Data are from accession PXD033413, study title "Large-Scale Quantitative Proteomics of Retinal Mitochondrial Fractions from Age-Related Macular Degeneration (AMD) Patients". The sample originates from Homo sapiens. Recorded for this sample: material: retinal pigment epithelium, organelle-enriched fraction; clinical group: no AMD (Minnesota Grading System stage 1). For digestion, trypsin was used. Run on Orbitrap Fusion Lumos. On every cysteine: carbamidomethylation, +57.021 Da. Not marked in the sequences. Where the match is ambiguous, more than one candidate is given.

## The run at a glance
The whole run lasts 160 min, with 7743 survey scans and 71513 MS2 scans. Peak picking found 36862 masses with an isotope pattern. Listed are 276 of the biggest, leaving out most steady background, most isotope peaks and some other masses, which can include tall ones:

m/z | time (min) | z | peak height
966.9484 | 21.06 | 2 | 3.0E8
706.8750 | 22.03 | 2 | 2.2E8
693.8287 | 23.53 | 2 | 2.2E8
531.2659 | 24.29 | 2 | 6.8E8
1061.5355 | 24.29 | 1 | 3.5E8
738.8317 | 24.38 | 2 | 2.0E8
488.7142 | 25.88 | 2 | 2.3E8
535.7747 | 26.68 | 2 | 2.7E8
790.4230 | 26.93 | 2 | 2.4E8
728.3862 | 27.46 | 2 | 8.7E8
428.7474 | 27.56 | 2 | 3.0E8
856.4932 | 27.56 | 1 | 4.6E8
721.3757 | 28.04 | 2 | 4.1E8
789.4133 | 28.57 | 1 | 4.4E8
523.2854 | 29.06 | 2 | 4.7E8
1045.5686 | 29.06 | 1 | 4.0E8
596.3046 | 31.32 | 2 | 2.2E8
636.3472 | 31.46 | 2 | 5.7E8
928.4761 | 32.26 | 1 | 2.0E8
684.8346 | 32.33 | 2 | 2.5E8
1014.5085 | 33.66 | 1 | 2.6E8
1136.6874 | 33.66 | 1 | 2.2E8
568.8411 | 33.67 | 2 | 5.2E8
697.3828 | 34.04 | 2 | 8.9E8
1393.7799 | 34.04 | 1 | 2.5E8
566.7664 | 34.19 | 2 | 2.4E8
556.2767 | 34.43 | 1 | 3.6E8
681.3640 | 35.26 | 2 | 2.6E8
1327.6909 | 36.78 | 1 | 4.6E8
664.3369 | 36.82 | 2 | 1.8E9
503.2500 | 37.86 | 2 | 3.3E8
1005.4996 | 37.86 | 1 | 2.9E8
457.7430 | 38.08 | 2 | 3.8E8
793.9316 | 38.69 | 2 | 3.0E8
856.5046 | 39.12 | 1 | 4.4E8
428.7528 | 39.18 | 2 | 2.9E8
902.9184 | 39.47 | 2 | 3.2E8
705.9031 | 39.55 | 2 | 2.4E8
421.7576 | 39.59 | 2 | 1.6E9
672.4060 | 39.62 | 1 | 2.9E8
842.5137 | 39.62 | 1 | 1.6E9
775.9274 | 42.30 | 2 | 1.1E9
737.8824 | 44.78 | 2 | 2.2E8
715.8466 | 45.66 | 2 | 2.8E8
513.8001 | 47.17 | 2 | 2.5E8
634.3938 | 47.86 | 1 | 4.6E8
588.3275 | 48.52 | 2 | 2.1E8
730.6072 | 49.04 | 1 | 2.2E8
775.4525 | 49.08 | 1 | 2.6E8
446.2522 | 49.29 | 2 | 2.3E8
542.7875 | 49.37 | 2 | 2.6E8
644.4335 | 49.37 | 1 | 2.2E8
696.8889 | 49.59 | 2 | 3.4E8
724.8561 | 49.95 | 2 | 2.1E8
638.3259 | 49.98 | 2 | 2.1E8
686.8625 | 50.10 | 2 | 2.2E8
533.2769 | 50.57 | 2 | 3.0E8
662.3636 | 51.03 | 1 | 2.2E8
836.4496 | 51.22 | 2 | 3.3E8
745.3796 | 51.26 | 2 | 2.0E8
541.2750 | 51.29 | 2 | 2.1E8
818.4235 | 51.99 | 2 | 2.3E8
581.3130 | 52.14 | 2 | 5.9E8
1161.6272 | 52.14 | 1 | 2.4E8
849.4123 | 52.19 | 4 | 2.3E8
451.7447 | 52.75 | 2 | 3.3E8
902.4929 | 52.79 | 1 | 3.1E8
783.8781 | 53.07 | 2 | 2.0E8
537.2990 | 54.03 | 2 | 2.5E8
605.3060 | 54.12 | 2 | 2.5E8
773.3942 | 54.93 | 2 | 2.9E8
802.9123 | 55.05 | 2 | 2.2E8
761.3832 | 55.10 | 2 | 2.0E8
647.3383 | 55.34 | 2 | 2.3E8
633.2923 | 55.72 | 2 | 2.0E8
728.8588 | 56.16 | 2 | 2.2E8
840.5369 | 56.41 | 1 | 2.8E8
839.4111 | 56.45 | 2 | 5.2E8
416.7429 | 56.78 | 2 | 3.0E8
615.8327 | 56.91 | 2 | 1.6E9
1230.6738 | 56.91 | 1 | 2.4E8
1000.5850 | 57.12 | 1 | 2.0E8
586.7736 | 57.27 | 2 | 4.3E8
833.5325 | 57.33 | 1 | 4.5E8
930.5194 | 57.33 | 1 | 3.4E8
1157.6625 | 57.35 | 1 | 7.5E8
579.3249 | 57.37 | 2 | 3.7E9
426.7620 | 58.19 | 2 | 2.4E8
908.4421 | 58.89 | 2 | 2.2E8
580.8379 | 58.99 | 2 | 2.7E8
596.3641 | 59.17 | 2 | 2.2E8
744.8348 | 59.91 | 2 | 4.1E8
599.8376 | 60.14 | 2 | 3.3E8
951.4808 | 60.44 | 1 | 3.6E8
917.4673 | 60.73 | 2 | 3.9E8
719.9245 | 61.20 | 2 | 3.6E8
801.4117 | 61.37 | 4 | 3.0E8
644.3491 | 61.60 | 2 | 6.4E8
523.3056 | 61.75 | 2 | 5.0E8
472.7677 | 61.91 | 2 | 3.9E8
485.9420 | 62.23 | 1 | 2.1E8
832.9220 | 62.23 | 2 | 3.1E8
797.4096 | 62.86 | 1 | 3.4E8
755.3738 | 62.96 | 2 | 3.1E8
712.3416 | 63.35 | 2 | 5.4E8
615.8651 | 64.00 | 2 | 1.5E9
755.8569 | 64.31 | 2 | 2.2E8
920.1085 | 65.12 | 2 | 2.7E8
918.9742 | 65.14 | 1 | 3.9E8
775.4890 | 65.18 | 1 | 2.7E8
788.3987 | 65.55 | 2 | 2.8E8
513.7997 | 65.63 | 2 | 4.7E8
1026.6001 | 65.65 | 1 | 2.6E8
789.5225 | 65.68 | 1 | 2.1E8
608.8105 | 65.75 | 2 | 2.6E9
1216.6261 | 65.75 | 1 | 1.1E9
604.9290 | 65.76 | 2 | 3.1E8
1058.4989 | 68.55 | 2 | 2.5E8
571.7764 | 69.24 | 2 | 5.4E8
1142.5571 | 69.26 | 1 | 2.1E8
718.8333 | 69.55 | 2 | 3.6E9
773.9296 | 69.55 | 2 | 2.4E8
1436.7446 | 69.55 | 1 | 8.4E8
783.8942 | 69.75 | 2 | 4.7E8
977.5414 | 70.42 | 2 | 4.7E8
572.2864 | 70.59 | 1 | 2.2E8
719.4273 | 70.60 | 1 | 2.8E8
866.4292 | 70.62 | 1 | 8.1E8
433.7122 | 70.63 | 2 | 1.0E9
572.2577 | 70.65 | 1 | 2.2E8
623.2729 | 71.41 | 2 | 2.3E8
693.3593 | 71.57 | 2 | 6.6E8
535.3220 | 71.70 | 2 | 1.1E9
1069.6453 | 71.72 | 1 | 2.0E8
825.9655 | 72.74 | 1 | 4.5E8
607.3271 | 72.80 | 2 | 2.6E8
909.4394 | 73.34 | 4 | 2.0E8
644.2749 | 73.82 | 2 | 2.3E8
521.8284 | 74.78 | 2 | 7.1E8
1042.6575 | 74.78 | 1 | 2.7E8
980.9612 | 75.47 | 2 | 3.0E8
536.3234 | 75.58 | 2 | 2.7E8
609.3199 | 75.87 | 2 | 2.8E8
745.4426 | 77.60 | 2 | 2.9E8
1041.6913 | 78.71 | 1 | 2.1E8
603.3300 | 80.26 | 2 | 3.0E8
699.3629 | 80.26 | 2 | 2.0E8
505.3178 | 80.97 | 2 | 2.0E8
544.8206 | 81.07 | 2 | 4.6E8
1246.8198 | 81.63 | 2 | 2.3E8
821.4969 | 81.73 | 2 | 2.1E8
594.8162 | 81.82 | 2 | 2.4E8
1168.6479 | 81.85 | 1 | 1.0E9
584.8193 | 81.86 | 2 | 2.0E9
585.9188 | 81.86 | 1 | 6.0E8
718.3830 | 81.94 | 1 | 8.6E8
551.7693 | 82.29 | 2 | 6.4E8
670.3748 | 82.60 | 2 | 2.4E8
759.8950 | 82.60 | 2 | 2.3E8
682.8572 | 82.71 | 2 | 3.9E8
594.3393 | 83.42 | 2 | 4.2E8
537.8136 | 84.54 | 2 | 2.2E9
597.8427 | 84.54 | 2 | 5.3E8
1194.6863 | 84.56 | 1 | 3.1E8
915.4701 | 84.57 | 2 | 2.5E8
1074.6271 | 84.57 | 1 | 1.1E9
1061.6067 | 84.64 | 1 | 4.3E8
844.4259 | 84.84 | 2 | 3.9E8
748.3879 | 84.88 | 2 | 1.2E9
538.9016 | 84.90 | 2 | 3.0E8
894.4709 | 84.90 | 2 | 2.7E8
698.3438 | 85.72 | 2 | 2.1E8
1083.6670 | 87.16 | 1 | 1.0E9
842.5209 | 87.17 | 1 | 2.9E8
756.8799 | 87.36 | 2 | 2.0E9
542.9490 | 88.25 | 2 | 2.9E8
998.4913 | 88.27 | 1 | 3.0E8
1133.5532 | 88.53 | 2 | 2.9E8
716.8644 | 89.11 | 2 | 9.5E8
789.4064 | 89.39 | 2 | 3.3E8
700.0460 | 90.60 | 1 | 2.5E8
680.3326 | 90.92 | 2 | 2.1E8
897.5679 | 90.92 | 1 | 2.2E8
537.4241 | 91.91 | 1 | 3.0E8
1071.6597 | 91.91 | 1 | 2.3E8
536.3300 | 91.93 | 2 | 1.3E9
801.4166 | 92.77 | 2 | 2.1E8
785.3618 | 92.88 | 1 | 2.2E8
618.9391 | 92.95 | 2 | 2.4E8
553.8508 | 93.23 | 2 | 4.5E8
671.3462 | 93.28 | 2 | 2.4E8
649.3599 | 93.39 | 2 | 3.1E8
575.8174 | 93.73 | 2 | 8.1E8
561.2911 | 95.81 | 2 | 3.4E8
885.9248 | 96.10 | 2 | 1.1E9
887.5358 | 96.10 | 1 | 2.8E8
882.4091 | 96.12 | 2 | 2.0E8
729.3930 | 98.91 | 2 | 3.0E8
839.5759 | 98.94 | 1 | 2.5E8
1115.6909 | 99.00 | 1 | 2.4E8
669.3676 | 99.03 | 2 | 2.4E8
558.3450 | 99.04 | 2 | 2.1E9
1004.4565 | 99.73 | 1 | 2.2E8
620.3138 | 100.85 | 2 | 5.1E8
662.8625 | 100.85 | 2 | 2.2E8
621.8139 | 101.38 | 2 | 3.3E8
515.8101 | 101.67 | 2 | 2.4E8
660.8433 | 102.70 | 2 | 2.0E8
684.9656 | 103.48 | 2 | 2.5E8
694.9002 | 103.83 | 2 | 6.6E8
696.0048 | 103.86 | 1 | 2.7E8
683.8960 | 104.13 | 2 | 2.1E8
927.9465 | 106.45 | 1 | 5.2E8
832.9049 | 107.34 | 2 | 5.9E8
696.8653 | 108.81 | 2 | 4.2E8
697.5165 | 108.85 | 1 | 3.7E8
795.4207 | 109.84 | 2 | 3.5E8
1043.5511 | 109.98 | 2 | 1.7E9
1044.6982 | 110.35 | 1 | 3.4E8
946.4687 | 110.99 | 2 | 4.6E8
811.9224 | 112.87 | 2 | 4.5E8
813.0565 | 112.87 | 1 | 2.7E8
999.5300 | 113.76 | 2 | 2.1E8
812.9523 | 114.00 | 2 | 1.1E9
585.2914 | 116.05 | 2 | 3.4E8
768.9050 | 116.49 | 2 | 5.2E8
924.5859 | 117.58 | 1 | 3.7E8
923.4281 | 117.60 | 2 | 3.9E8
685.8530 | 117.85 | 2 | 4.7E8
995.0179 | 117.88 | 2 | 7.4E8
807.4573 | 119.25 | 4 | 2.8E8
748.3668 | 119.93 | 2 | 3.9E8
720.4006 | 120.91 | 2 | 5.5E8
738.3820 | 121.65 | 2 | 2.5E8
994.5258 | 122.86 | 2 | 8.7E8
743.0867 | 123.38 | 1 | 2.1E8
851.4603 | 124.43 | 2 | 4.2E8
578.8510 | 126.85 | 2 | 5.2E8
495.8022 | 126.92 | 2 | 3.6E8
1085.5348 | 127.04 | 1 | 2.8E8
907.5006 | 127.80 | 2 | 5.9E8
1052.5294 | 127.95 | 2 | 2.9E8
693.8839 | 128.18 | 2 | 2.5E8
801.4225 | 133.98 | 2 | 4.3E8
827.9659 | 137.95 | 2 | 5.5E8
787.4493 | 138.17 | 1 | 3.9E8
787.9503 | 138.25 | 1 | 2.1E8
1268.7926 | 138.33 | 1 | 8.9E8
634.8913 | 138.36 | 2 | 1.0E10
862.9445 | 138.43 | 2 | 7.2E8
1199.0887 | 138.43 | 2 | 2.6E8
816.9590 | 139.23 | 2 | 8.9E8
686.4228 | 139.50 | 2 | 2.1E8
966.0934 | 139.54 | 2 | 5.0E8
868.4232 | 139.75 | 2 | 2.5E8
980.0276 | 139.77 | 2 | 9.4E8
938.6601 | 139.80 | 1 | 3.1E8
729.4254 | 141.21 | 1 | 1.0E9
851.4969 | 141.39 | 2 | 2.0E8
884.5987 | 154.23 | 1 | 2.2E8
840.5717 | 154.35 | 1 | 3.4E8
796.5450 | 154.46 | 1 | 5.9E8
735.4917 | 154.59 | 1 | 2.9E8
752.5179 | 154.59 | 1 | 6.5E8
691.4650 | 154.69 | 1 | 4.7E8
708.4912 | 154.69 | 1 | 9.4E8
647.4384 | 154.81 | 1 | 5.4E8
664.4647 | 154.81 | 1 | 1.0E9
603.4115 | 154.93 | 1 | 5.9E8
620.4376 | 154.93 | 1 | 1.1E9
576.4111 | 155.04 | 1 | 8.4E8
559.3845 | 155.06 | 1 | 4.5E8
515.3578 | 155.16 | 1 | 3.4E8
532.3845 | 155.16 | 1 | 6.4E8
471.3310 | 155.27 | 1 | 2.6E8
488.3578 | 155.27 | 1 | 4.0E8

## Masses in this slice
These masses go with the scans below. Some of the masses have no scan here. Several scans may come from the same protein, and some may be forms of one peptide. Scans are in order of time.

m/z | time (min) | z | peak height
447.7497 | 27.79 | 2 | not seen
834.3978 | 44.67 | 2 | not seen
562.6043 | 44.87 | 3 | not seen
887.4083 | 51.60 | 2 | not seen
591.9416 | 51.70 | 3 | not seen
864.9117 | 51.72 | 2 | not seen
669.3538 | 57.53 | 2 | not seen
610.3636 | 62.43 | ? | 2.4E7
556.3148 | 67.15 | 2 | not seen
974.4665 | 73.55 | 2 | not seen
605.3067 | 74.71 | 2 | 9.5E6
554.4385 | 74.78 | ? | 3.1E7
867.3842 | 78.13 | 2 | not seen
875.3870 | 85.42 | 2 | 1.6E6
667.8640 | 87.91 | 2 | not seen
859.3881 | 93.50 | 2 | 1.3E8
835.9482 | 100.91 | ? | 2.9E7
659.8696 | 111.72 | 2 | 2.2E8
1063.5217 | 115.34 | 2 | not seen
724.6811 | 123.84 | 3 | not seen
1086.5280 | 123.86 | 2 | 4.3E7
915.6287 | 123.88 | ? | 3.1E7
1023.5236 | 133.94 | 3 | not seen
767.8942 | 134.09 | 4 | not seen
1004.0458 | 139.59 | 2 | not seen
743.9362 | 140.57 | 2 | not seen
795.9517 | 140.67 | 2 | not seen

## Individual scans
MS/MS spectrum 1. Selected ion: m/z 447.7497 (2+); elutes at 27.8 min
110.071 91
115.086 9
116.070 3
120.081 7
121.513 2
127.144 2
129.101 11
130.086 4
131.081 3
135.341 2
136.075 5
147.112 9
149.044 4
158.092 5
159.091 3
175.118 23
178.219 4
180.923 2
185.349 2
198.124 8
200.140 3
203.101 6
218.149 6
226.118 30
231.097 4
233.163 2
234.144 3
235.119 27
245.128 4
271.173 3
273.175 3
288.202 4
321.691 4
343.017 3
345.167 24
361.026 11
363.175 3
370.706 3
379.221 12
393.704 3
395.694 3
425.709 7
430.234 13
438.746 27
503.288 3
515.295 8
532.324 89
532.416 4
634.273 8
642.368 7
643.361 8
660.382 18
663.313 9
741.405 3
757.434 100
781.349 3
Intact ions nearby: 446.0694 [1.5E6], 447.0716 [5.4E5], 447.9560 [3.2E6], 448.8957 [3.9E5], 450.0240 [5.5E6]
Marked peaks:
- immonium H, 110.071
- immonium F, 120.081
- y1-NH3, 158.092
- y1, 175.118
- PQ-CO internal, 198.124
- PQ internal, 226.118
- b2, 235.119
- PF internal, 245.128
- y2-NH3, 271.173
- y2, 288.202
- b3-H2O, 345.167
- b3, 363.175
- y6-NH3²⁺, 370.706
- y6²⁺, 379.221
- prec-H2O²⁺, 438.746
- y4-NH3, 515.295
- y4, 532.324
- y5-NH3, 643.361
- y5, 660.382
- y6, 757.434
Ranked matches:
- HPQPFLR | 0.99
From: Bifunctional glutamate/proline--tRNA ligase (EPRS1, P07814)

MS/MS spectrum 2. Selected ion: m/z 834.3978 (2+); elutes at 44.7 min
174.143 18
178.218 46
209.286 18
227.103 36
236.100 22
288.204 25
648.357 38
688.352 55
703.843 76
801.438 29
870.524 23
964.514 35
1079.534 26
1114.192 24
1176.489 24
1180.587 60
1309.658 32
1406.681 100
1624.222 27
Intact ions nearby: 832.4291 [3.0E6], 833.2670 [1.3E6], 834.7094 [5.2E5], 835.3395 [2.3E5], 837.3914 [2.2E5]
Marked peaks:
- PE internal, 227.103
- y7, 688.352
- y13²⁺, 703.843
- y8, 801.438
- y9, 964.514
- y10, 1079.534
- y11, 1180.587
- y13, 1406.681
Ranked matches:
- FNPETDYLT[Dehydrated]GTDGKK | 0.10
- FNPETDYLTGT[Dehydrated]DGKK | 0.10
- FNPETDYLTGTD[Dehydrated]GKK | 0.10
- another sequence or form | 0.70
From: Aconitate hydratase, mitochondrial (ACO2, Q99798), if the peptide is right

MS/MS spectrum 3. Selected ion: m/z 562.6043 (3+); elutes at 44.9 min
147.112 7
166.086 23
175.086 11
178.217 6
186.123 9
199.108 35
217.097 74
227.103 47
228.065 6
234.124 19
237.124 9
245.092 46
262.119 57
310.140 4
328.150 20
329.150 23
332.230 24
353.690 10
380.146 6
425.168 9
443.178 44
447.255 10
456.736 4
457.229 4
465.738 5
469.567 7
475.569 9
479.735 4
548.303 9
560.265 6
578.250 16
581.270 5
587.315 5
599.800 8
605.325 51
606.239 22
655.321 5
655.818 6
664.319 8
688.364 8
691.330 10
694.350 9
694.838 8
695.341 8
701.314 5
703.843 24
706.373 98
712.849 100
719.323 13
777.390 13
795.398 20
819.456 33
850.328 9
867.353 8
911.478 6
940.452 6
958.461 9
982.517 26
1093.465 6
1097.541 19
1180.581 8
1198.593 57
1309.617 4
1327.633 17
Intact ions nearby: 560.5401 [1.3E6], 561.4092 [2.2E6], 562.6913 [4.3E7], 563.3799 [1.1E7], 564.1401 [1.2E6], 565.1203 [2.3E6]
Marked peaks:
- y1, 147.112
- GK internal, 186.123
- PE-CO internal, 199.108
- PE internal, 227.103
- a2, 234.124
- b2-NH3, 245.092
- b2, 262.119
- PET-H2O internal, 310.140
- PET internal, 328.150
- y3, 332.230
- y7²⁺, 353.690
- TDY internal, 380.146
- PETD internal, 443.178
- y4, 447.255
- y13³⁺, 475.569
- y5, 548.303
- y6-H2O, 587.315
- y11²⁺, 599.800
- y6, 605.325
- PETDY internal, 606.239
- y12-H2O²⁺, 655.321
- y12-H2O²⁺ 13C, 655.818
- y12²⁺, 664.319
- y7-H2O, 688.364
- y13-H2O²⁺, 703.843
- y7, 706.373
- y13²⁺, 712.849
- PETDYL internal, 719.323
- y8, 819.456
- b7-NH3, 850.328
- b7, 867.353
- y9, 982.517
- y10, 1097.541
- y11-H2O, 1180.581
- y11, 1198.593
- y12-H2O, 1309.617
- y12, 1327.633
Ranked matches:
- FNPETDYLTGTDGKK | 0.99
From: Aconitate hydratase, mitochondrial (ACO2, Q99798)
Probably co-isolated: AKHDELTYF (2+, m/z 562.27): y1 166.086, y2 329.150, b5 581.270, b6 694.350, b7 795.398, b8 958.461

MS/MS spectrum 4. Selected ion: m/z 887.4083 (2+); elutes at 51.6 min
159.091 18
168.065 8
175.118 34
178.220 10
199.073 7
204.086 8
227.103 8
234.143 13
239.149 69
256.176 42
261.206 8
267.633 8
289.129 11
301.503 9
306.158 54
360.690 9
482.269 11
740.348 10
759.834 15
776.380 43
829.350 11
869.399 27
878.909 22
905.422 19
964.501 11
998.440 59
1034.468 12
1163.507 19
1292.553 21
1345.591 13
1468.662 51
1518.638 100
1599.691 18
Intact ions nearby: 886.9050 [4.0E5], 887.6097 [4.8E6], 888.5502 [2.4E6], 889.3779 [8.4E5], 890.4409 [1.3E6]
Marked peaks:
- y1, 175.118
- PE internal, 227.103
- b2-NH3, 239.149
- b2, 256.176
- y2-NH3, 289.129
- y2, 306.158
- b4, 482.269
- b6, 740.348
- y12²⁺, 759.834
- y6, 776.380
- y13-NH3²⁺, 829.350
- b7, 869.399
- prec-NH3²⁺, 878.909
- y7, 905.422
- b8, 998.440
- y8, 1034.468
- y9, 1163.507
- y10, 1292.553
- b12, 1468.662
- y12, 1518.638
- b13, 1599.691
Ranked matches:
- VRPEEEEEPLMEMR | 0.99
From: GPI ethanolamine phosphate transferase 3, catalytic subunit (PIGO, Q8TEQ8)

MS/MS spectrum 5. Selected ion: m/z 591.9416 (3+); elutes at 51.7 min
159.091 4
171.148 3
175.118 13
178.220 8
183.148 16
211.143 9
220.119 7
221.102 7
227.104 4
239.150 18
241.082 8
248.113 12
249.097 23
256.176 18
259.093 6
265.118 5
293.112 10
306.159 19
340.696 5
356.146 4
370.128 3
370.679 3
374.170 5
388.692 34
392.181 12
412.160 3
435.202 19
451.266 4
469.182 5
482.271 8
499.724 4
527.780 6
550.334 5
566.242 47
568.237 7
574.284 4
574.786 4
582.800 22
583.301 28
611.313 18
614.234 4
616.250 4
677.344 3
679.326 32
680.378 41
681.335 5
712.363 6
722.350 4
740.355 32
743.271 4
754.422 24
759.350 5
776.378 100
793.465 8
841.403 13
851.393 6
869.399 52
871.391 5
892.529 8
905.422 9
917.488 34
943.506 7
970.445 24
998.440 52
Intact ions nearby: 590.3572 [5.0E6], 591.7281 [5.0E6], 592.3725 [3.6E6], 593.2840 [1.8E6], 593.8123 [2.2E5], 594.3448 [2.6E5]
The same neutral mass as scan 4, in a different charge state and at about the same time. The peaks in common include that scan's b4, b6, b7, b8, y1, y2, y6 and y7.
Marked peaks:
- y1, 175.118
- PL-CO internal, 183.148
- PL internal, 211.143
- PE internal, 227.104
- b2-NH3, 239.150
- EE-H2O internal, 241.082
- b2, 256.176
- EE internal, 259.093
- y2, 306.159
- PEE internal, 356.146
- b6²⁺, 370.679
- y6²⁺, 388.692
- y3, 435.202
- b4, 482.271
- b8²⁺, 499.724
- y4, 566.242
- b5, 611.313
- y5, 679.326
- a6, 712.363
- b6-H2O, 722.350
- b6, 740.355
- PEEEEE internal, 743.271
- y6-NH3, 759.350
- y6, 776.378
- a7, 841.403
- b7-H2O, 851.393
- b7, 869.399
- y7, 905.422
- a8, 970.445
- b8, 998.440
Ranked matches:
- VRPEEEEEPLMEMR | 0.99
From: GPI ethanolamine phosphate transferase 3, catalytic subunit (PIGO, Q8TEQ8)

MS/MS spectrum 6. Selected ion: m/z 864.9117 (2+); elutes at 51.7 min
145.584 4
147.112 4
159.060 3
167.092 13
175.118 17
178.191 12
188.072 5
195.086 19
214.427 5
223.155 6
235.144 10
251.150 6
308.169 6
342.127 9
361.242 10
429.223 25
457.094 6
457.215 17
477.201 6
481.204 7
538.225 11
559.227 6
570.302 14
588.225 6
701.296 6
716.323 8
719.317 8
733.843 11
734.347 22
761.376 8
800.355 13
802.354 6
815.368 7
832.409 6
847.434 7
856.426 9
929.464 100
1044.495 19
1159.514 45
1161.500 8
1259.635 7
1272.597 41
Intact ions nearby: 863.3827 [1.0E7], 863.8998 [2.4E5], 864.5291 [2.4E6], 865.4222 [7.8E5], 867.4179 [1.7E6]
Marked peaks:
- GH-CO internal, 167.092
- y1, 175.118
- GH internal, 195.086
- HL-CO internal, 223.155
- a2, 235.144
- HL internal, 251.150
- GHL internal, 308.169
- a4, 429.223
- b4, 457.215
- HLDD internal, 481.204
- b5, 570.302
- y13²⁺, 733.843
- y6, 761.376
- b7, 800.355
- y14²⁺, 815.368
- y7, 832.409
- y8, 929.464
- y9, 1044.495
- y10, 1159.514
- y11, 1272.597
Ranked matches:
- VYGHLDDPASQEIER | 0.99
From: Aconitate hydratase, mitochondrial (ACO2, Q99798)

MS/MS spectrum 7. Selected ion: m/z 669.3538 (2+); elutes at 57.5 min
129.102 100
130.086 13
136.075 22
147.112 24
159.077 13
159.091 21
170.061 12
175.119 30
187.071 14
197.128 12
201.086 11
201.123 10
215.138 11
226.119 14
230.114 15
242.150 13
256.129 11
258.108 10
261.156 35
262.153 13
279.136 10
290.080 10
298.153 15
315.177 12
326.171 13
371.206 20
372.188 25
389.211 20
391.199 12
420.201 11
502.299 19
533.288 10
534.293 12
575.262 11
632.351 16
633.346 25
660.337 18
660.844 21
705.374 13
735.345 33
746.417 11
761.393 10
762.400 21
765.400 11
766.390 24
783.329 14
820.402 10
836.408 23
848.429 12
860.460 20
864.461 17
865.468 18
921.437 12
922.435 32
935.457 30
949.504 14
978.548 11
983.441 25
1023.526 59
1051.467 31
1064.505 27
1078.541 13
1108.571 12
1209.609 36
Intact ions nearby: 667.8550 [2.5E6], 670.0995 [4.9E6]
Marked peaks:
- y1-H2O, 129.102
- y1-NH3, 130.086
- immonium Y, 136.075
- y1, 147.112
- immonium W, 159.091
- y2, 261.156
- b2-NH3, 298.153
- b2, 315.177
- y3-H2O, 371.206
- y3-NH3, 372.188
- y3, 389.211
- YNL internal, 391.199
- y4, 502.299
- b4-NH3, 575.262
- y5, 633.346
- prec-H2O²⁺, 660.337
- prec-NH3²⁺, 660.844
- b5, 705.374
- y6, 746.417
- b6, 836.408
- y7, 860.460
- b7, 949.504
- y8, 1023.526
- y9, 1209.609
Ranked matches:
- KWYNLMIQNK | 0.99
From: Succinate-semialdehyde dehydrogenase, mitochondrial (ALDH5A1, P51649)

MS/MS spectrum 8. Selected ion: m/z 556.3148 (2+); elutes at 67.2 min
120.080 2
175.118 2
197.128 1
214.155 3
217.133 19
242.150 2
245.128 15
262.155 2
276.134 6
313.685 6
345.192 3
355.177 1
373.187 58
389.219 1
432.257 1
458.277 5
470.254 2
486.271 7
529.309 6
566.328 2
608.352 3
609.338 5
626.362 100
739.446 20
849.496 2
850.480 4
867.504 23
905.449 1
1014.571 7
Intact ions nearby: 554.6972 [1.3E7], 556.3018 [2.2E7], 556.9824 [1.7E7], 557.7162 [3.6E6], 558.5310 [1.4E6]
Marked peaks:
- immonium F, 120.080
- y1, 175.118
- QI-CO internal, 214.155
- a2, 217.133
- QI internal, 242.150
- b2, 245.128
- FQ internal, 276.134
- y6²⁺, 313.685
- a3, 345.192
- b3-H2O, 355.177
- b3, 373.187
- FQI internal, 389.219
- y4, 432.257
- a4, 458.277
- b4, 486.271
- y5, 529.309
- y6-H2O, 608.352
- y6-NH3, 609.338
- y6, 626.362
- y7, 739.446
- y8-H2O, 849.496
- y8-NH3, 850.480
- y8, 867.504
- y9, 1014.571
Ranked matches:
- PFQIPPGSLR | 0.99
From: Inositol polyphosphate 5-phosphatase K (INPP5K, Q9BT40)

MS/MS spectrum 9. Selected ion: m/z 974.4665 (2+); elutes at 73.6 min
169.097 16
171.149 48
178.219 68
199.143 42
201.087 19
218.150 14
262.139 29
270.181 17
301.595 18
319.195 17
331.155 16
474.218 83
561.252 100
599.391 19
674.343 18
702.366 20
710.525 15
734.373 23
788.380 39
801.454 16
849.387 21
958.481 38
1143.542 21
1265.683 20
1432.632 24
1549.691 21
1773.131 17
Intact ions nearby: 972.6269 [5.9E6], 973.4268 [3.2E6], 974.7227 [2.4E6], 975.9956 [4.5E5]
Marked peaks:
- a2, 171.149
- b2, 199.143
- AE internal, 201.087
- y2, 262.139
- b3, 270.181
- y4, 474.218
- y5, 561.252
- y6, 674.343
- y7, 788.380
- y9, 958.481
- y11, 1143.542
- y15, 1549.691
Ranked matches:
- VVAEGFDSANGINISPDDK | 0.99
From: Serum paraoxonase/arylesterase 2 (PON2, Q15165)

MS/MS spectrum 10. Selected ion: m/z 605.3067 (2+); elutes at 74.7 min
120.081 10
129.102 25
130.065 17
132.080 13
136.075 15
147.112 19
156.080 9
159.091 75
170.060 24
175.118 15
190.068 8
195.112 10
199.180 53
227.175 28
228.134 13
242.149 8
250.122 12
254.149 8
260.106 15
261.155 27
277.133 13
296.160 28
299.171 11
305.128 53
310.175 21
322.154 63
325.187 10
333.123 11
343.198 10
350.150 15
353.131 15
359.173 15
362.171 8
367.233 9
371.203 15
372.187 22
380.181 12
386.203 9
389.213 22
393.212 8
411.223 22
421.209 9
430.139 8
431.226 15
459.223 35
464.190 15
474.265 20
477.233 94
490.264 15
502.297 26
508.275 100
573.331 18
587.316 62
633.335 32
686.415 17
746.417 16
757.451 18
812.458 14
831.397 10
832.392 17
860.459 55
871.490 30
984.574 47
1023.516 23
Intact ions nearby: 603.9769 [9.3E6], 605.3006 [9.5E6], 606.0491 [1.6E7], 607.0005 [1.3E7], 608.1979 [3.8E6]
Relative to scan 7, this peptide measures about 128.09 Da lighter. The peaks in common include that scan's y1, y2, y3, y4, y5, y6, y7 and y8.
Marked peaks:
- y1-H2O, 129.102
- immonium Y, 136.075
- y1, 147.112
- immonium W, 159.091
- y2, 261.155
- a2, 322.154
- b2, 350.150
- NLM internal, 359.173
- y3-H2O, 371.203
- y3-NH3, 372.187
- y3, 389.213
- b3, 464.190
- y4, 502.297
- y5, 633.335
- y6, 746.417
- y7, 860.459
- y8, 1023.516
Ranked matches:
- WYNLMIQNK | 0.99
From: Succinate-semialdehyde dehydrogenase, mitochondrial (ALDH5A1, P51649)
Probably co-isolated: IILNALVAQQK (2+, m/z 605.88): b2 227.175, y4 474.265, y5 573.331, y6 686.415, y7 757.451, y8 871.490, y9 984.574

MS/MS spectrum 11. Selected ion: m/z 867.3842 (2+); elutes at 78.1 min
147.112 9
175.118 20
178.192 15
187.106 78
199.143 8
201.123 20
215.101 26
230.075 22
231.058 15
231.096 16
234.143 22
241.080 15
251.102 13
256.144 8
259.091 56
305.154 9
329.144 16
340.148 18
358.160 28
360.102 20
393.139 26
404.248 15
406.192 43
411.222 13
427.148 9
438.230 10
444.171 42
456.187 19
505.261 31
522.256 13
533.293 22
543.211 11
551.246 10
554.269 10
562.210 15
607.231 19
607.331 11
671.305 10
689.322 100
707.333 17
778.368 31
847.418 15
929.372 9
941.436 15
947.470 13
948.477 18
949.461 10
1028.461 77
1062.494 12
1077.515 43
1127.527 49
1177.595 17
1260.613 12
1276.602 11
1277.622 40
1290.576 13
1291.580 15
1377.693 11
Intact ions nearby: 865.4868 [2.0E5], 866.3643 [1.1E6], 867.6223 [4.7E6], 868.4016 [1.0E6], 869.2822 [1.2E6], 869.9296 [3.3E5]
Marked peaks:
- y1, 147.112
- a2, 187.106
- b2, 215.101
- ND internal, 230.075
- y2, 234.143
- SY internal, 251.102
- b3, 329.144
- NDY internal, 393.139
- y4, 406.192
- b4-NH3, 427.148
- b4, 444.171
- y5, 505.261
- b5, 607.231
- y6-H2O, 689.322
- y6, 707.333
- y7, 778.368
- y8, 941.436
- y9, 1028.461
- y10, 1127.527
- y11, 1290.576
- y11 13C, 1291.580
Ranked matches:
- DVNDYVSYAW[Oxidation]VGDSK | 0.90
From: Inositol polyphosphate 5-phosphatase K (INPP5K, Q9BT40)

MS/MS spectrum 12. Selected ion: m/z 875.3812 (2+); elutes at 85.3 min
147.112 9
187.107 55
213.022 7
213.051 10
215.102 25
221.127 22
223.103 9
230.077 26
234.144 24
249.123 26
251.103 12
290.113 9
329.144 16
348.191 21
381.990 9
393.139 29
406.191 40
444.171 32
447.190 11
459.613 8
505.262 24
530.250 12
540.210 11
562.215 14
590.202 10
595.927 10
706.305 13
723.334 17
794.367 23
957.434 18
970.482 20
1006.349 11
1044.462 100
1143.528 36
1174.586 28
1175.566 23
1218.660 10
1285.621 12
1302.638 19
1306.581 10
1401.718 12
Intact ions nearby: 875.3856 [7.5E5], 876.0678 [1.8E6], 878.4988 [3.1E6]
Relative to scan 11, the neutral mass is about 15.99 Da heavier. The peaks in common include that scan's b2, b3, b4, y1, y2, y4 and y5. Moved by the same mass: scan 11's y6 to 723.334, y7 to 794.367, y8 to 957.434, y9 to 1044.462, y10 to 1143.528.
Marked peaks:
- y1, 147.112
- a2, 187.107
- b2, 215.102
- ND internal, 230.077
- y2, 234.144
- SY internal, 251.103
- AW[Dioxidation] internal, 290.113
- b3, 329.144
- NDY internal, 393.139
- y4, 406.191
- b4, 444.171
- y5, 505.262
- SYAW[Dioxidation] internal, 540.210
- b5-NH3, 590.202
- b6, 706.305
- y6, 723.334
- y7, 794.367
- y8, 957.434
- y9, 1044.462
- y10, 1143.528
- y11, 1306.581
Ranked matches:
- DVNDYVSYAW[Dioxidation]VGDSK | 0.90
From: Inositol polyphosphate 5-phosphatase K (INPP5K, Q9BT40)

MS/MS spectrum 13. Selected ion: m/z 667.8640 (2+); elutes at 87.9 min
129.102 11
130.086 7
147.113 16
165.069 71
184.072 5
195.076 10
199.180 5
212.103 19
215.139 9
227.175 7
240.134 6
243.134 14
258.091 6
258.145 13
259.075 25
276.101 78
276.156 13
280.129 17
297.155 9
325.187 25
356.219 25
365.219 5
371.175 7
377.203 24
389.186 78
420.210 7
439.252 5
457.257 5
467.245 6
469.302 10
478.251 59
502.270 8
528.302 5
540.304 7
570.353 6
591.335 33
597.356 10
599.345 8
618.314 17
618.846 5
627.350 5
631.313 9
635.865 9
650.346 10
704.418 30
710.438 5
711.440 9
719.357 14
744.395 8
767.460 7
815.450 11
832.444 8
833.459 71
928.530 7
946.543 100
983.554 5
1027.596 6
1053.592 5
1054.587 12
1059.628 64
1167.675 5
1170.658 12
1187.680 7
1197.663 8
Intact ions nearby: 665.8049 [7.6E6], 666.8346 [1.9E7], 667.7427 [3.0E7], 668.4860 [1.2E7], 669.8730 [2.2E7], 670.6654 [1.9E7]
Marked peaks:
- y1-H2O, 129.102
- y1-NH3, 130.086
- y1, 147.113
- LL-CO internal, 199.180
- b2-CH4SO, 212.103
- IT internal, 215.139
- LL internal, 227.175
- LE internal, 243.134
- b2-H2O, 258.091
- y2-H2O, 258.145
- b2-NH3, 259.075
- b2, 276.101
- y2, 276.156
- b3-CH4SO, 325.187
- LLE internal, 356.219
- b3-H2O, 371.175
- y3, 377.203
- b3, 389.186
- LLEI internal, 469.302
- y4, 478.251
- b4, 502.270
- y5, 591.335
- b5, 631.313
- prec-CH4SO²⁺, 635.865
- y6, 704.418
- b6, 744.395
- y7-H2O, 815.450
- y7, 833.459
- y8-H2O, 928.530
- y8, 946.543
- y9, 1059.628
- y10-NH3, 1170.658
- y10, 1187.680
Ranked matches:
- M[Oxidation]QLLEIITTEK | 0.99
From: Trifunctional enzyme subunit alpha, mitochondrial (HADHA, P40939)
Probably co-isolated: RPLMVLGSQALLTPTSADK (3+, m/z 666.71): y4 420.210, b5 597.356, b6 710.438, y7 719.357, b7 767.460, y8 832.444, b10 1053.592

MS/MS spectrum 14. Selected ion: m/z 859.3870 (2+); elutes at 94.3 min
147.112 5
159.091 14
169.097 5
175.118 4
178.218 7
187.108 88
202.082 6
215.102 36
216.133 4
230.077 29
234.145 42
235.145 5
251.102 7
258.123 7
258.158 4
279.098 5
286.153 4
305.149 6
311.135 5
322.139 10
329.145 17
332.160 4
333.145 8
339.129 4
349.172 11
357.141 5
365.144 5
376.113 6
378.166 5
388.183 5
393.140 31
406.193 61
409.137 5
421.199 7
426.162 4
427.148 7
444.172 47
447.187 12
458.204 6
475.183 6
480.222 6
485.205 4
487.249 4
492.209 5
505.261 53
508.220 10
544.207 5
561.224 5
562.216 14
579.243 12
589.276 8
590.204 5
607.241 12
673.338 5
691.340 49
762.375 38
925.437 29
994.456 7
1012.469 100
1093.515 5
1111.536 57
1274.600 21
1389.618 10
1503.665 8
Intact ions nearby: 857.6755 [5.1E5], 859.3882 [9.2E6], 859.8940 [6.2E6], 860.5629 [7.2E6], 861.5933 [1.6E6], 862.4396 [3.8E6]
Compared with scan 11, the neutral mass is about 15.99 Da lighter. Shared peaks include scan 11's b2, b3, b4, b5, y1, y2, y4 and y5. Moved by the same mass: scan 11's y6 to 691.340, y7 to 762.375, y8 to 925.437, y9 to 1012.469, y10 to 1111.536.
Marked peaks:
- y1, 147.112
- immonium W, 159.091
- a2, 187.108
- ND-CO internal, 202.082
- b2, 215.102
- y2-H2O, 216.133
- ND internal, 230.077
- y2, 234.145
- SY internal, 251.102
- AW internal, 258.123
- WV-CO internal, 258.158
- DY internal, 279.098
- WV internal, 286.153
- b3-H2O, 311.135
- SYA internal, 322.139
- b3, 329.145
- y3, 349.172
- DYV internal, 378.166
- y4-H2O, 388.183
- NDY internal, 393.140
- y4, 406.193
- b4-H2O, 426.162
- b4-NH3, 427.148
- b4, 444.172
- WVGD internal, 458.204
- y5-H2O, 487.249
- VNDY internal, 492.209
- y5, 505.261
- SYAW internal, 508.220
- a5, 579.243
- b5-NH3, 590.204
- b5, 607.241
- y6-H2O, 673.338
- y6, 691.340
- y7, 762.375
- y8, 925.437
- y9-H2O, 994.456
- y9, 1012.469
- y10, 1111.536
- y11, 1274.600
- y12, 1389.618
- y13, 1503.665
Ranked matches:
- DVNDYVSYAWVGDSK | 0.99
From: Inositol polyphosphate 5-phosphatase K (INPP5K, Q9BT40)

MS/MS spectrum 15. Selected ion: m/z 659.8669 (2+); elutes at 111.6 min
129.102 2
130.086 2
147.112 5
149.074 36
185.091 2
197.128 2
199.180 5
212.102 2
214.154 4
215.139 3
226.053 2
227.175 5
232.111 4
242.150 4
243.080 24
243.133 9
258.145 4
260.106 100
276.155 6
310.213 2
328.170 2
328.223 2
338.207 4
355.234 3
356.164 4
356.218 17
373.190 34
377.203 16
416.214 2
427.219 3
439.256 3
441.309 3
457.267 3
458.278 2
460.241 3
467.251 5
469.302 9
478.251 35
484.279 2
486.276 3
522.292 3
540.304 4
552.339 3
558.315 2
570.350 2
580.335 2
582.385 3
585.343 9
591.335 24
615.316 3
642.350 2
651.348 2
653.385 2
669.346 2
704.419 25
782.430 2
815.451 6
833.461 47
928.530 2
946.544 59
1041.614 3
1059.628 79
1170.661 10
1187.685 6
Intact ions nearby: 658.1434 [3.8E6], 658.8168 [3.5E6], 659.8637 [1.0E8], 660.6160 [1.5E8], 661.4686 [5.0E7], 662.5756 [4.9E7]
Compared with scan 13, the neutral mass is about 15.99 Da lighter. Shared peaks include scan 13's y3, y4, y5, y6, y7, y8, y9 and y10. Moved by the same mass: that scan's b2 to 260.106, b3 to 373.190, b4 to 486.276, b5 to 615.316.
Marked peaks:
- y1-H2O, 129.102
- y1-NH3, 130.086
- y1, 147.112
- IT-H2O internal, 197.128
- LL-CO internal, 199.180
- QL-CO internal, 214.154
- IT internal, 215.139
- LL internal, 227.175
- a2, 232.111
- QL internal, 242.150
- b2-NH3, 243.080
- LE internal, 243.133
- y2-H2O, 258.145
- b2, 260.106
- y2, 276.155
- IIT-H2O internal, 310.213
- IIT internal, 328.223
- LLE-H2O internal, 338.207
- QLL internal, 355.234
- b3-NH3, 356.164
- LLE internal, 356.218
- b3, 373.190
- y3, 377.203
- EIIT internal, 457.267
- a4, 458.278
- y4-H2O, 460.241
- LLEI internal, 469.302
- y4, 478.251
- QLLE internal, 484.279
- b4, 486.276
- y10-H2O²⁺, 585.343
- y5, 591.335
- b5, 615.316
- prec-NH3²⁺, 651.348
- y6, 704.419
- y7-H2O, 815.451
- y7, 833.461
- y8-H2O, 928.530
- y8, 946.544
- y9-H2O, 1041.614
- y9, 1059.628
- y10-NH3, 1170.661
- y10, 1187.685
Ranked matches:
- MQLLEIITTEK | 0.99
From: Trifunctional enzyme subunit alpha, mitochondrial (HADHA, P40939)

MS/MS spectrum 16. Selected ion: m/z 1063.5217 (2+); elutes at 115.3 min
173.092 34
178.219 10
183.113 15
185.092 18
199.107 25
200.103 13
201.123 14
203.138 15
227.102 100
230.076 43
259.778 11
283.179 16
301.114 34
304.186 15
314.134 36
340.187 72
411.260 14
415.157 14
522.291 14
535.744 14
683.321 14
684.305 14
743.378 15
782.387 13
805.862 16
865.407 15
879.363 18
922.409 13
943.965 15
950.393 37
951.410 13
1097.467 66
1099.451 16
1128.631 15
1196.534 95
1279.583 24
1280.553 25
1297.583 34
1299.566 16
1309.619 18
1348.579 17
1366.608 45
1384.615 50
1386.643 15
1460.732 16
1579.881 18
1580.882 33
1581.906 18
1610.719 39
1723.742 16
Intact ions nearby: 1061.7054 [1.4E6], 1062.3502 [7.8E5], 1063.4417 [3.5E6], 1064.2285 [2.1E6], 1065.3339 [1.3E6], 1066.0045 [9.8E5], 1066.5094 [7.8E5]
Marked peaks:
- TA internal, 173.092
- VT-H2O internal, 183.113
- SP internal, 185.092
- PE-CO internal, 199.107
- VT internal, 201.123
- y2, 203.138
- PE internal, 227.102
- b2, 230.076
- b3, 301.114
- y3, 304.186
- SPE internal, 314.134
- PEI internal, 340.187
- b4, 415.157
- b13-NH3²⁺, 684.305
- b15²⁺, 805.862
- b8, 879.363
- b9, 950.393
- b10, 1097.467
- b11, 1196.534
- b12-H2O, 1279.583
- b12-NH3, 1280.553
- b12, 1297.583
- b13-H2O, 1366.608
- b13, 1384.615
- b15, 1610.719
Ranked matches:
- NDANPETHAFVTSPEIVTAL | 0.99
From: Aconitate hydratase, mitochondrial (ACO2, Q99798)

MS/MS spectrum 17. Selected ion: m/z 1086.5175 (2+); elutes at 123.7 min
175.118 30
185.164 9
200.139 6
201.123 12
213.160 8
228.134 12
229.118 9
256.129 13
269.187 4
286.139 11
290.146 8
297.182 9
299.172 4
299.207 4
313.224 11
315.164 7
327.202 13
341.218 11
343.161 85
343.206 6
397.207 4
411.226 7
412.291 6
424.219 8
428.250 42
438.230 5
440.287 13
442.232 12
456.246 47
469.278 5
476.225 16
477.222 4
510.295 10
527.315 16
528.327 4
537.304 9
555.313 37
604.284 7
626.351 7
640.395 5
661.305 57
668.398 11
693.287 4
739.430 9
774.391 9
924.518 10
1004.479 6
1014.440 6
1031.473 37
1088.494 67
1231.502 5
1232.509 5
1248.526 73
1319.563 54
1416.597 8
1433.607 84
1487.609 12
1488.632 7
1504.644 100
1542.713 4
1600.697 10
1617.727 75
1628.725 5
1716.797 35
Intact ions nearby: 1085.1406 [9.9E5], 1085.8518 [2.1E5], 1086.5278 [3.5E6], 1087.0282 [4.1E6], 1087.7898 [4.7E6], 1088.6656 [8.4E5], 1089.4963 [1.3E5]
Marked peaks:
- y1, 175.118
- IV-CO internal, 185.164
- a2, 201.123
- IV internal, 213.160
- LGG internal, 228.134
- b2, 229.118
- b3, 286.139
- y2, 290.146
- LAN internal, 299.172
- a4, 315.164
- GGIV internal, 327.202
- LGGI internal, 341.218
- b4, 343.161
- a5, 428.250
- b5-H2O, 438.230
- b5, 456.246
- y3, 476.225
- a6, 527.315
- b6-H2O, 537.304
- b6, 555.313
- y4, 604.284
- y5, 661.305
- b7, 668.398
- b8, 739.430
- y6, 774.391
- b10, 924.518
- y8-NH3, 1014.440
- y8, 1031.473
- y9, 1088.494
- y10-NH3, 1231.502
- y10-NH3 13C, 1232.509
- y10, 1248.526
- y11, 1319.563
- y12, 1433.607
- y13-NH3, 1487.609
- y13, 1504.644
- y14-NH3, 1600.697
- y14, 1617.727
- y15, 1716.797
Ranked matches:
- DLGGIVLANACGPCIGQWDR | 0.99
From: Aconitate hydratase, mitochondrial (ACO2, Q99798)

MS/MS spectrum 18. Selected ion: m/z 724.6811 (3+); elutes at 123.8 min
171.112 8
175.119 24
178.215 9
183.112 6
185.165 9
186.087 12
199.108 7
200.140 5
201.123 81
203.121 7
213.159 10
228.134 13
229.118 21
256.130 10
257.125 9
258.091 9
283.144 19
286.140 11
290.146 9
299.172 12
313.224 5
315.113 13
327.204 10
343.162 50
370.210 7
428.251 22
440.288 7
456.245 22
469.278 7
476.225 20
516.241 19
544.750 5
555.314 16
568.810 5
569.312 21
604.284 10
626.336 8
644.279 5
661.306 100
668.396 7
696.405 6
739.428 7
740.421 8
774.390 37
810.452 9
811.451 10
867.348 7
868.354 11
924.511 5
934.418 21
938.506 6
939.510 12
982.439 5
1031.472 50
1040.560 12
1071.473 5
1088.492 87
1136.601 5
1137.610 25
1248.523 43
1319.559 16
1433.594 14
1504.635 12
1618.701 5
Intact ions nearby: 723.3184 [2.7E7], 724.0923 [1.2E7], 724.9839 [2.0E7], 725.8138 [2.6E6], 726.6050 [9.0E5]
The same neutral mass as scan 17, in a different charge state and at about the same time. The peaks in common include that scan's y5, y6, y8, y9, y10, y11, y12 and y13.
Marked peaks:
- LG internal, 171.112
- y1, 175.119
- IV-CO internal, 185.165
- AN internal, 186.087
- a2, 201.123
- IV internal, 213.159
- LGG internal, 228.134
- b2, 229.118
- ANA internal, 257.125
- PC internal, 258.091
- b3, 286.140
- y2, 290.146
- LAN internal, 299.172
- CGP internal, 315.113
- GGIV internal, 327.204
- b4, 343.162
- LANA internal, 370.210
- a5, 428.251
- b5, 456.245
- y3, 476.225
- y8²⁺, 516.241
- y9²⁺, 544.750
- b6, 555.314
- y4, 604.284
- y5-NH3, 644.279
- y5, 661.306
- b7, 668.396
- b8, 739.428
- y6, 774.390
- b10, 924.511
- y7, 934.418
- y8, 1031.472
- y9-NH3, 1071.473
- y9, 1088.492
- y10, 1248.523
- y11, 1319.559
- y12, 1433.594
- y13, 1504.635
Ranked matches:
- DLGGIVLANACGPCIGQWDR | 0.99
From: Aconitate hydratase, mitochondrial (ACO2, Q99798)

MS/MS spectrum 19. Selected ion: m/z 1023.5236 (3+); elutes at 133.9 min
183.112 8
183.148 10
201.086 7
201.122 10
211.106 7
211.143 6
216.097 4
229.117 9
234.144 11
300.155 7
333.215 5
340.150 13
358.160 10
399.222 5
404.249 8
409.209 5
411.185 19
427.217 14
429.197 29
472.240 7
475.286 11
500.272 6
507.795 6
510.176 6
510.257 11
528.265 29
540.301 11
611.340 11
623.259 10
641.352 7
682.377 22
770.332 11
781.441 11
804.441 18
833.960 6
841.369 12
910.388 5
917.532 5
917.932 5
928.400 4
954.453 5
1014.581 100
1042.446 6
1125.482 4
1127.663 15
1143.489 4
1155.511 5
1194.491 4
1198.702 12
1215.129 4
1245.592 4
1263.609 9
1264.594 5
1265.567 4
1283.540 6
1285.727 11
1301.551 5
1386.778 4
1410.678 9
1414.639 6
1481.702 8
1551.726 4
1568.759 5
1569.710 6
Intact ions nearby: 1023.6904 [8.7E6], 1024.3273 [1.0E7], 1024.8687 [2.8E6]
Marked peaks:
- IP-CO internal, 183.148
- EA internal, 201.086
- a2, 201.122
- b2-H2O, 211.106
- IP internal, 211.143
- NT internal, 216.097
- b2, 229.117
- y2, 234.144
- VEA internal, 300.155
- y3, 333.215
- b3-H2O, 340.150
- b3, 358.160
- VEAV internal, 399.222
- y4, 404.249
- b4-H2O, 411.185
- PISE internal, 427.217
- b4, 429.197
- y5, 475.286
- a5, 500.272
- y10²⁺, 507.795
- PDHC internal, 510.176
- b5-H2O, 510.257
- b5, 528.265
- PISEI internal, 540.301
- PISEIA internal, 611.340
- PDHCI internal, 623.259
- b6, 641.352
- PDHCIF internal, 770.332
- y8, 804.441
- y9, 917.532
- y10, 1014.581
- y11, 1127.663
- y12, 1198.702
- b11-H2O, 1245.592
- b11, 1263.609
- y13, 1285.727
- y14, 1386.778
- b12, 1410.678
- b13, 1481.702
Ranked matches:
- EVEAVIPDHCIFASNTSALPISEIAAVSK | 0.99
From: Trifunctional enzyme subunit alpha, mitochondrial (HADHA, P40939)

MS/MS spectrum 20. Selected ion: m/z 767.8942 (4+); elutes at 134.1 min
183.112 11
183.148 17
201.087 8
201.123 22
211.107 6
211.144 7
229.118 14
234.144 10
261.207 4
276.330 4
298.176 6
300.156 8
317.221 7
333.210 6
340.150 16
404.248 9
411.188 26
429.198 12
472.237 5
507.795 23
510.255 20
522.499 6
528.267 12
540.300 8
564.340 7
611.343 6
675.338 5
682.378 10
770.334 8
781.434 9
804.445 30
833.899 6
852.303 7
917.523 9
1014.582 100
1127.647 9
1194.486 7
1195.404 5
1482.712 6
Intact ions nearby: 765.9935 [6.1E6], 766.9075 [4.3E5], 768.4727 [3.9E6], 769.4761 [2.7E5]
Same neutral mass as scan 19, at another charge and at about the same time. The peaks in common include scan 19's y2, y3, y4, y8, y9, y10, y10²⁺ and y11.
Marked peaks:
- IP-CO internal, 183.148
- EA internal, 201.087
- a2, 201.123
- b2-H2O, 211.107
- IP internal, 211.144
- b2, 229.118
- y2, 234.144
- PIS internal, 298.176
- VEA internal, 300.156
- y3, 333.210
- b3-H2O, 340.150
- y4, 404.248
- b4-H2O, 411.188
- b4, 429.198
- y10²⁺, 507.795
- b5-H2O, 510.255
- b5, 528.267
- PISEI internal, 540.300
- y11²⁺, 564.340
- PISEIA internal, 611.343
- y8, 804.445
- y9, 917.523
- y10, 1014.582
- y11, 1127.647
Ranked matches:
- EVEAVIPDHCIFASNTSALPISEIAAVSK | 0.90
From: Trifunctional enzyme subunit alpha, mitochondrial (HADHA, P40939)

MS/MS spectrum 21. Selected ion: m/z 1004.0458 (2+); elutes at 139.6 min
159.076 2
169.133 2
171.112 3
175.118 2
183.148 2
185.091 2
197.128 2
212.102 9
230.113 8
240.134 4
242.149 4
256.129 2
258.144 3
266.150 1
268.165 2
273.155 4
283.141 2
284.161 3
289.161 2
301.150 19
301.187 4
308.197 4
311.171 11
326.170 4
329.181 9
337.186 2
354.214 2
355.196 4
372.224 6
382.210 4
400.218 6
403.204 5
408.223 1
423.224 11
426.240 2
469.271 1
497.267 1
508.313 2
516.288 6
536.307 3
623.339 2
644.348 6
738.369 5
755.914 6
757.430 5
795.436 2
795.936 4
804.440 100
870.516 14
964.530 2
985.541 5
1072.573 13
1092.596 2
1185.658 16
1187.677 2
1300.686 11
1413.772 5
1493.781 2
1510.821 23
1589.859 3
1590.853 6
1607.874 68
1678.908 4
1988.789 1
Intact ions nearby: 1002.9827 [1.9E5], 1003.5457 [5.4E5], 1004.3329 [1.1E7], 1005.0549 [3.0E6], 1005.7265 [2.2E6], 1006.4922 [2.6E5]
Marked peaks:
- AS internal, 159.076
- b2, 171.112
- y1, 175.118
- ASA-H2O internal, 212.102
- ASA internal, 230.113
- b3-H2O, 240.134
- LQ internal, 242.149
- b3, 258.144
- APP internal, 266.150
- y2, 289.161
- ASAA internal, 301.150
- a4, 301.187
- PPL internal, 308.197
- b4-H2O, 311.171
- PLD internal, 326.170
- b4, 329.181
- AAPP internal, 337.186
- a5, 372.224
- b5-H2O, 382.210
- b5, 400.218
- y3, 403.204
- PPLD internal, 423.224
- b6, 497.267
- y4, 516.288
- PPLDL internal, 536.307
- PPLDLS internal, 623.339
- y5, 644.348
- y13²⁺, 755.914
- y6, 757.430
- y14-H2O²⁺, 795.436
- y14-H2O²⁺ 13C, 795.936
- y14²⁺, 804.440
- y7, 870.516
- y8, 985.541
- y9, 1072.573
- y10, 1185.658
- y11, 1300.686
- y12, 1413.772
- y13-NH3, 1493.781
- y13, 1510.821
- y14-H2O, 1589.859
- y14-NH3, 1590.853
- y14, 1607.874
- y15, 1678.908
Ranked matches:
- VASAAPPLDLSDLLQLNNR | 0.99
From: Inositol polyphosphate 5-phosphatase K (INPP5K, Q9BT40)

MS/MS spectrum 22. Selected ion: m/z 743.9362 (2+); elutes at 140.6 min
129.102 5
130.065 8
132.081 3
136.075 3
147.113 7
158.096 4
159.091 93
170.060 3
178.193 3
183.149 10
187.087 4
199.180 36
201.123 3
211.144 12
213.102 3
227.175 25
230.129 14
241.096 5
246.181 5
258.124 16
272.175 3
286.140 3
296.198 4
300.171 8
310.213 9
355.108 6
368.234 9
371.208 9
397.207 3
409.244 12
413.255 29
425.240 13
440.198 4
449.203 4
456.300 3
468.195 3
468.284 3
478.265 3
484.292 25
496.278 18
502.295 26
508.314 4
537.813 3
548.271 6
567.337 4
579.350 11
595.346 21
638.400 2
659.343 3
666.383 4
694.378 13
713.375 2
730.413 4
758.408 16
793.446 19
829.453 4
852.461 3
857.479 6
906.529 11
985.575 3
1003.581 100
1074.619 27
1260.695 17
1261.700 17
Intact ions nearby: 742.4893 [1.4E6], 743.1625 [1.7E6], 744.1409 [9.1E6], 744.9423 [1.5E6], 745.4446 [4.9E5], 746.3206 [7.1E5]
Marked peaks:
- y1-H2O, 129.102
- immonium Y, 136.075
- y1, 147.113
- immonium W, 159.091
- PL-CO internal, 183.149
- a2, 199.180
- PL internal, 211.144
- b2, 227.175
- WA-CO internal, 230.129
- y2, 246.181
- WA internal, 258.124
- LW-CO internal, 272.175
- VDA internal, 286.140
- LW internal, 300.171
- PLV internal, 310.213
- LWA internal, 371.208
- y3, 409.244
- b3, 413.255
- PLVD internal, 425.240
- DAVY internal, 449.203
- a4, 456.300
- b4, 484.292
- PLVDA internal, 496.278
- y9²⁺, 502.295
- y4, 508.314
- y10²⁺, 537.813
- y5, 579.350
- PLVDAV internal, 595.346
- y6, 694.378
- y7, 793.446
- y8, 906.529
- y9-H2O, 985.575
- y9, 1003.581
- y10, 1074.619
- y11, 1260.695
- y11 13C, 1261.700
Ranked matches:
- LLWAPLVDAVYVK | 0.99
From: Acetyl-coenzyme A transporter 1 (SLC33A1, O00400)

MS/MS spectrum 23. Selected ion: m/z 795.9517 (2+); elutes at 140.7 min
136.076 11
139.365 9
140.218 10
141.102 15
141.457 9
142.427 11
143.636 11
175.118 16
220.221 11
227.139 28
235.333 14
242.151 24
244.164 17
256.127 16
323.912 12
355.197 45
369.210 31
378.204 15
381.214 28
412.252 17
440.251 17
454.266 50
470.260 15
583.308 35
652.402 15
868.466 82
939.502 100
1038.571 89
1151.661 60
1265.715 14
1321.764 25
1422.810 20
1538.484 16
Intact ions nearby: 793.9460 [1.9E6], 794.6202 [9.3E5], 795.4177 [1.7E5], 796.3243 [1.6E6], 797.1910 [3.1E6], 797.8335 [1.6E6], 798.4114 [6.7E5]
Marked peaks:
- a2, 141.102
- y1, 175.118
- a3, 242.151
- PTG internal, 256.127
- PTGL internal, 369.210
- b5, 440.251
- y9²⁺, 470.260
- b7, 652.402
- y8, 868.466
- y9, 939.502
- y10, 1038.571
- y11, 1151.661
- y13, 1321.764
- y14, 1422.810
Ranked matches:
- APTGLLVAGASFLAFR | 0.90
From: TLC domain-containing protein 2 (TLCD2, A6NGC4)

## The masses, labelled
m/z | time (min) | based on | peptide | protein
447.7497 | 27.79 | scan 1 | HPQPFLR | EPRS1
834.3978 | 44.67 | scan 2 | FNPETDYLT[Dehydrated]GTDGKK (only a guess) | ACO2, if the peptide is right
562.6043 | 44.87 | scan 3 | FNPETDYLTGTDGKK | ACO2
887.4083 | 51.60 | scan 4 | VRPEEEEEPLMEMR | PIGO
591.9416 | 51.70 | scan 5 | VRPEEEEEPLMEMR | PIGO
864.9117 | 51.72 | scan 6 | VYGHLDDPASQEIER | ACO2
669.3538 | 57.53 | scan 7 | KWYNLMIQNK | ALDH5A1
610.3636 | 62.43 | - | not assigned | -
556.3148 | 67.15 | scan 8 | PFQIPPGSLR | INPP5K
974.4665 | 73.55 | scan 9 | VVAEGFDSANGINISPDDK | PON2
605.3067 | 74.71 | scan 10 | WYNLMIQNK | ALDH5A1
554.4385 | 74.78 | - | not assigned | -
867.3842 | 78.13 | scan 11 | DVNDYVSYAW[Oxidation]VGDSK | INPP5K
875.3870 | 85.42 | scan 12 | DVNDYVSYAW[Dioxidation]VGDSK | INPP5K
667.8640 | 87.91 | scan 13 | M[Oxidation]QLLEIITTEK | HADHA
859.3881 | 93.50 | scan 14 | DVNDYVSYAWVGDSK | INPP5K
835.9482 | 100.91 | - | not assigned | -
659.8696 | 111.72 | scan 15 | MQLLEIITTEK | HADHA
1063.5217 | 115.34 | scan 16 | NDANPETHAFVTSPEIVTAL | ACO2
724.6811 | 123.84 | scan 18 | DLGGIVLANACGPCIGQWDR | ACO2
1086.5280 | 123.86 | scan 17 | DLGGIVLANACGPCIGQWDR | ACO2
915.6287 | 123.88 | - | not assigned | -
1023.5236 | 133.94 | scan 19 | EVEAVIPDHCIFASNTSALPISEIAAVSK | HADHA
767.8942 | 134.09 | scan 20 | EVEAVIPDHCIFASNTSALPISEIAAVSK | HADHA
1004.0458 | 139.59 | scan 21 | VASAAPPLDLSDLLQLNNR | INPP5K
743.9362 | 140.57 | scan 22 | LLWAPLVDAVYVK | SLC33A1
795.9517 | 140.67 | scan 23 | APTGLLVAGASFLAFR | TLCD2

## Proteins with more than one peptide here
- Scans 3, 6, 16, 17 and 18: 4 peptides of Aconitate hydratase, mitochondrial (ACO2, Q99798). These scans cover residues 70-84, 438-457, 480-499 and 507-521 of its 780 residues. Scan 2 may belong here too.
- Scans 7 and 10: 2 peptides of Succinate-semialdehyde dehydrogenase, mitochondrial (ALDH5A1, P51649). These scans cover residues 126-135 of its 535 residues.
- Scans 8, 11, 12, 14 and 21: 3 peptides of Inositol polyphosphate 5-phosphatase K (INPP5K, Q9BT40). These scans cover residues 23-41, 372-386 and 428-437 of its 448 residues.
- Scans 13, 15, 19 and 20: 2 peptides of Trifunctional enzyme subunit alpha, mitochondrial (HADHA, P40939). These scans cover residues 461-489 and 506-516 of its 763 residues.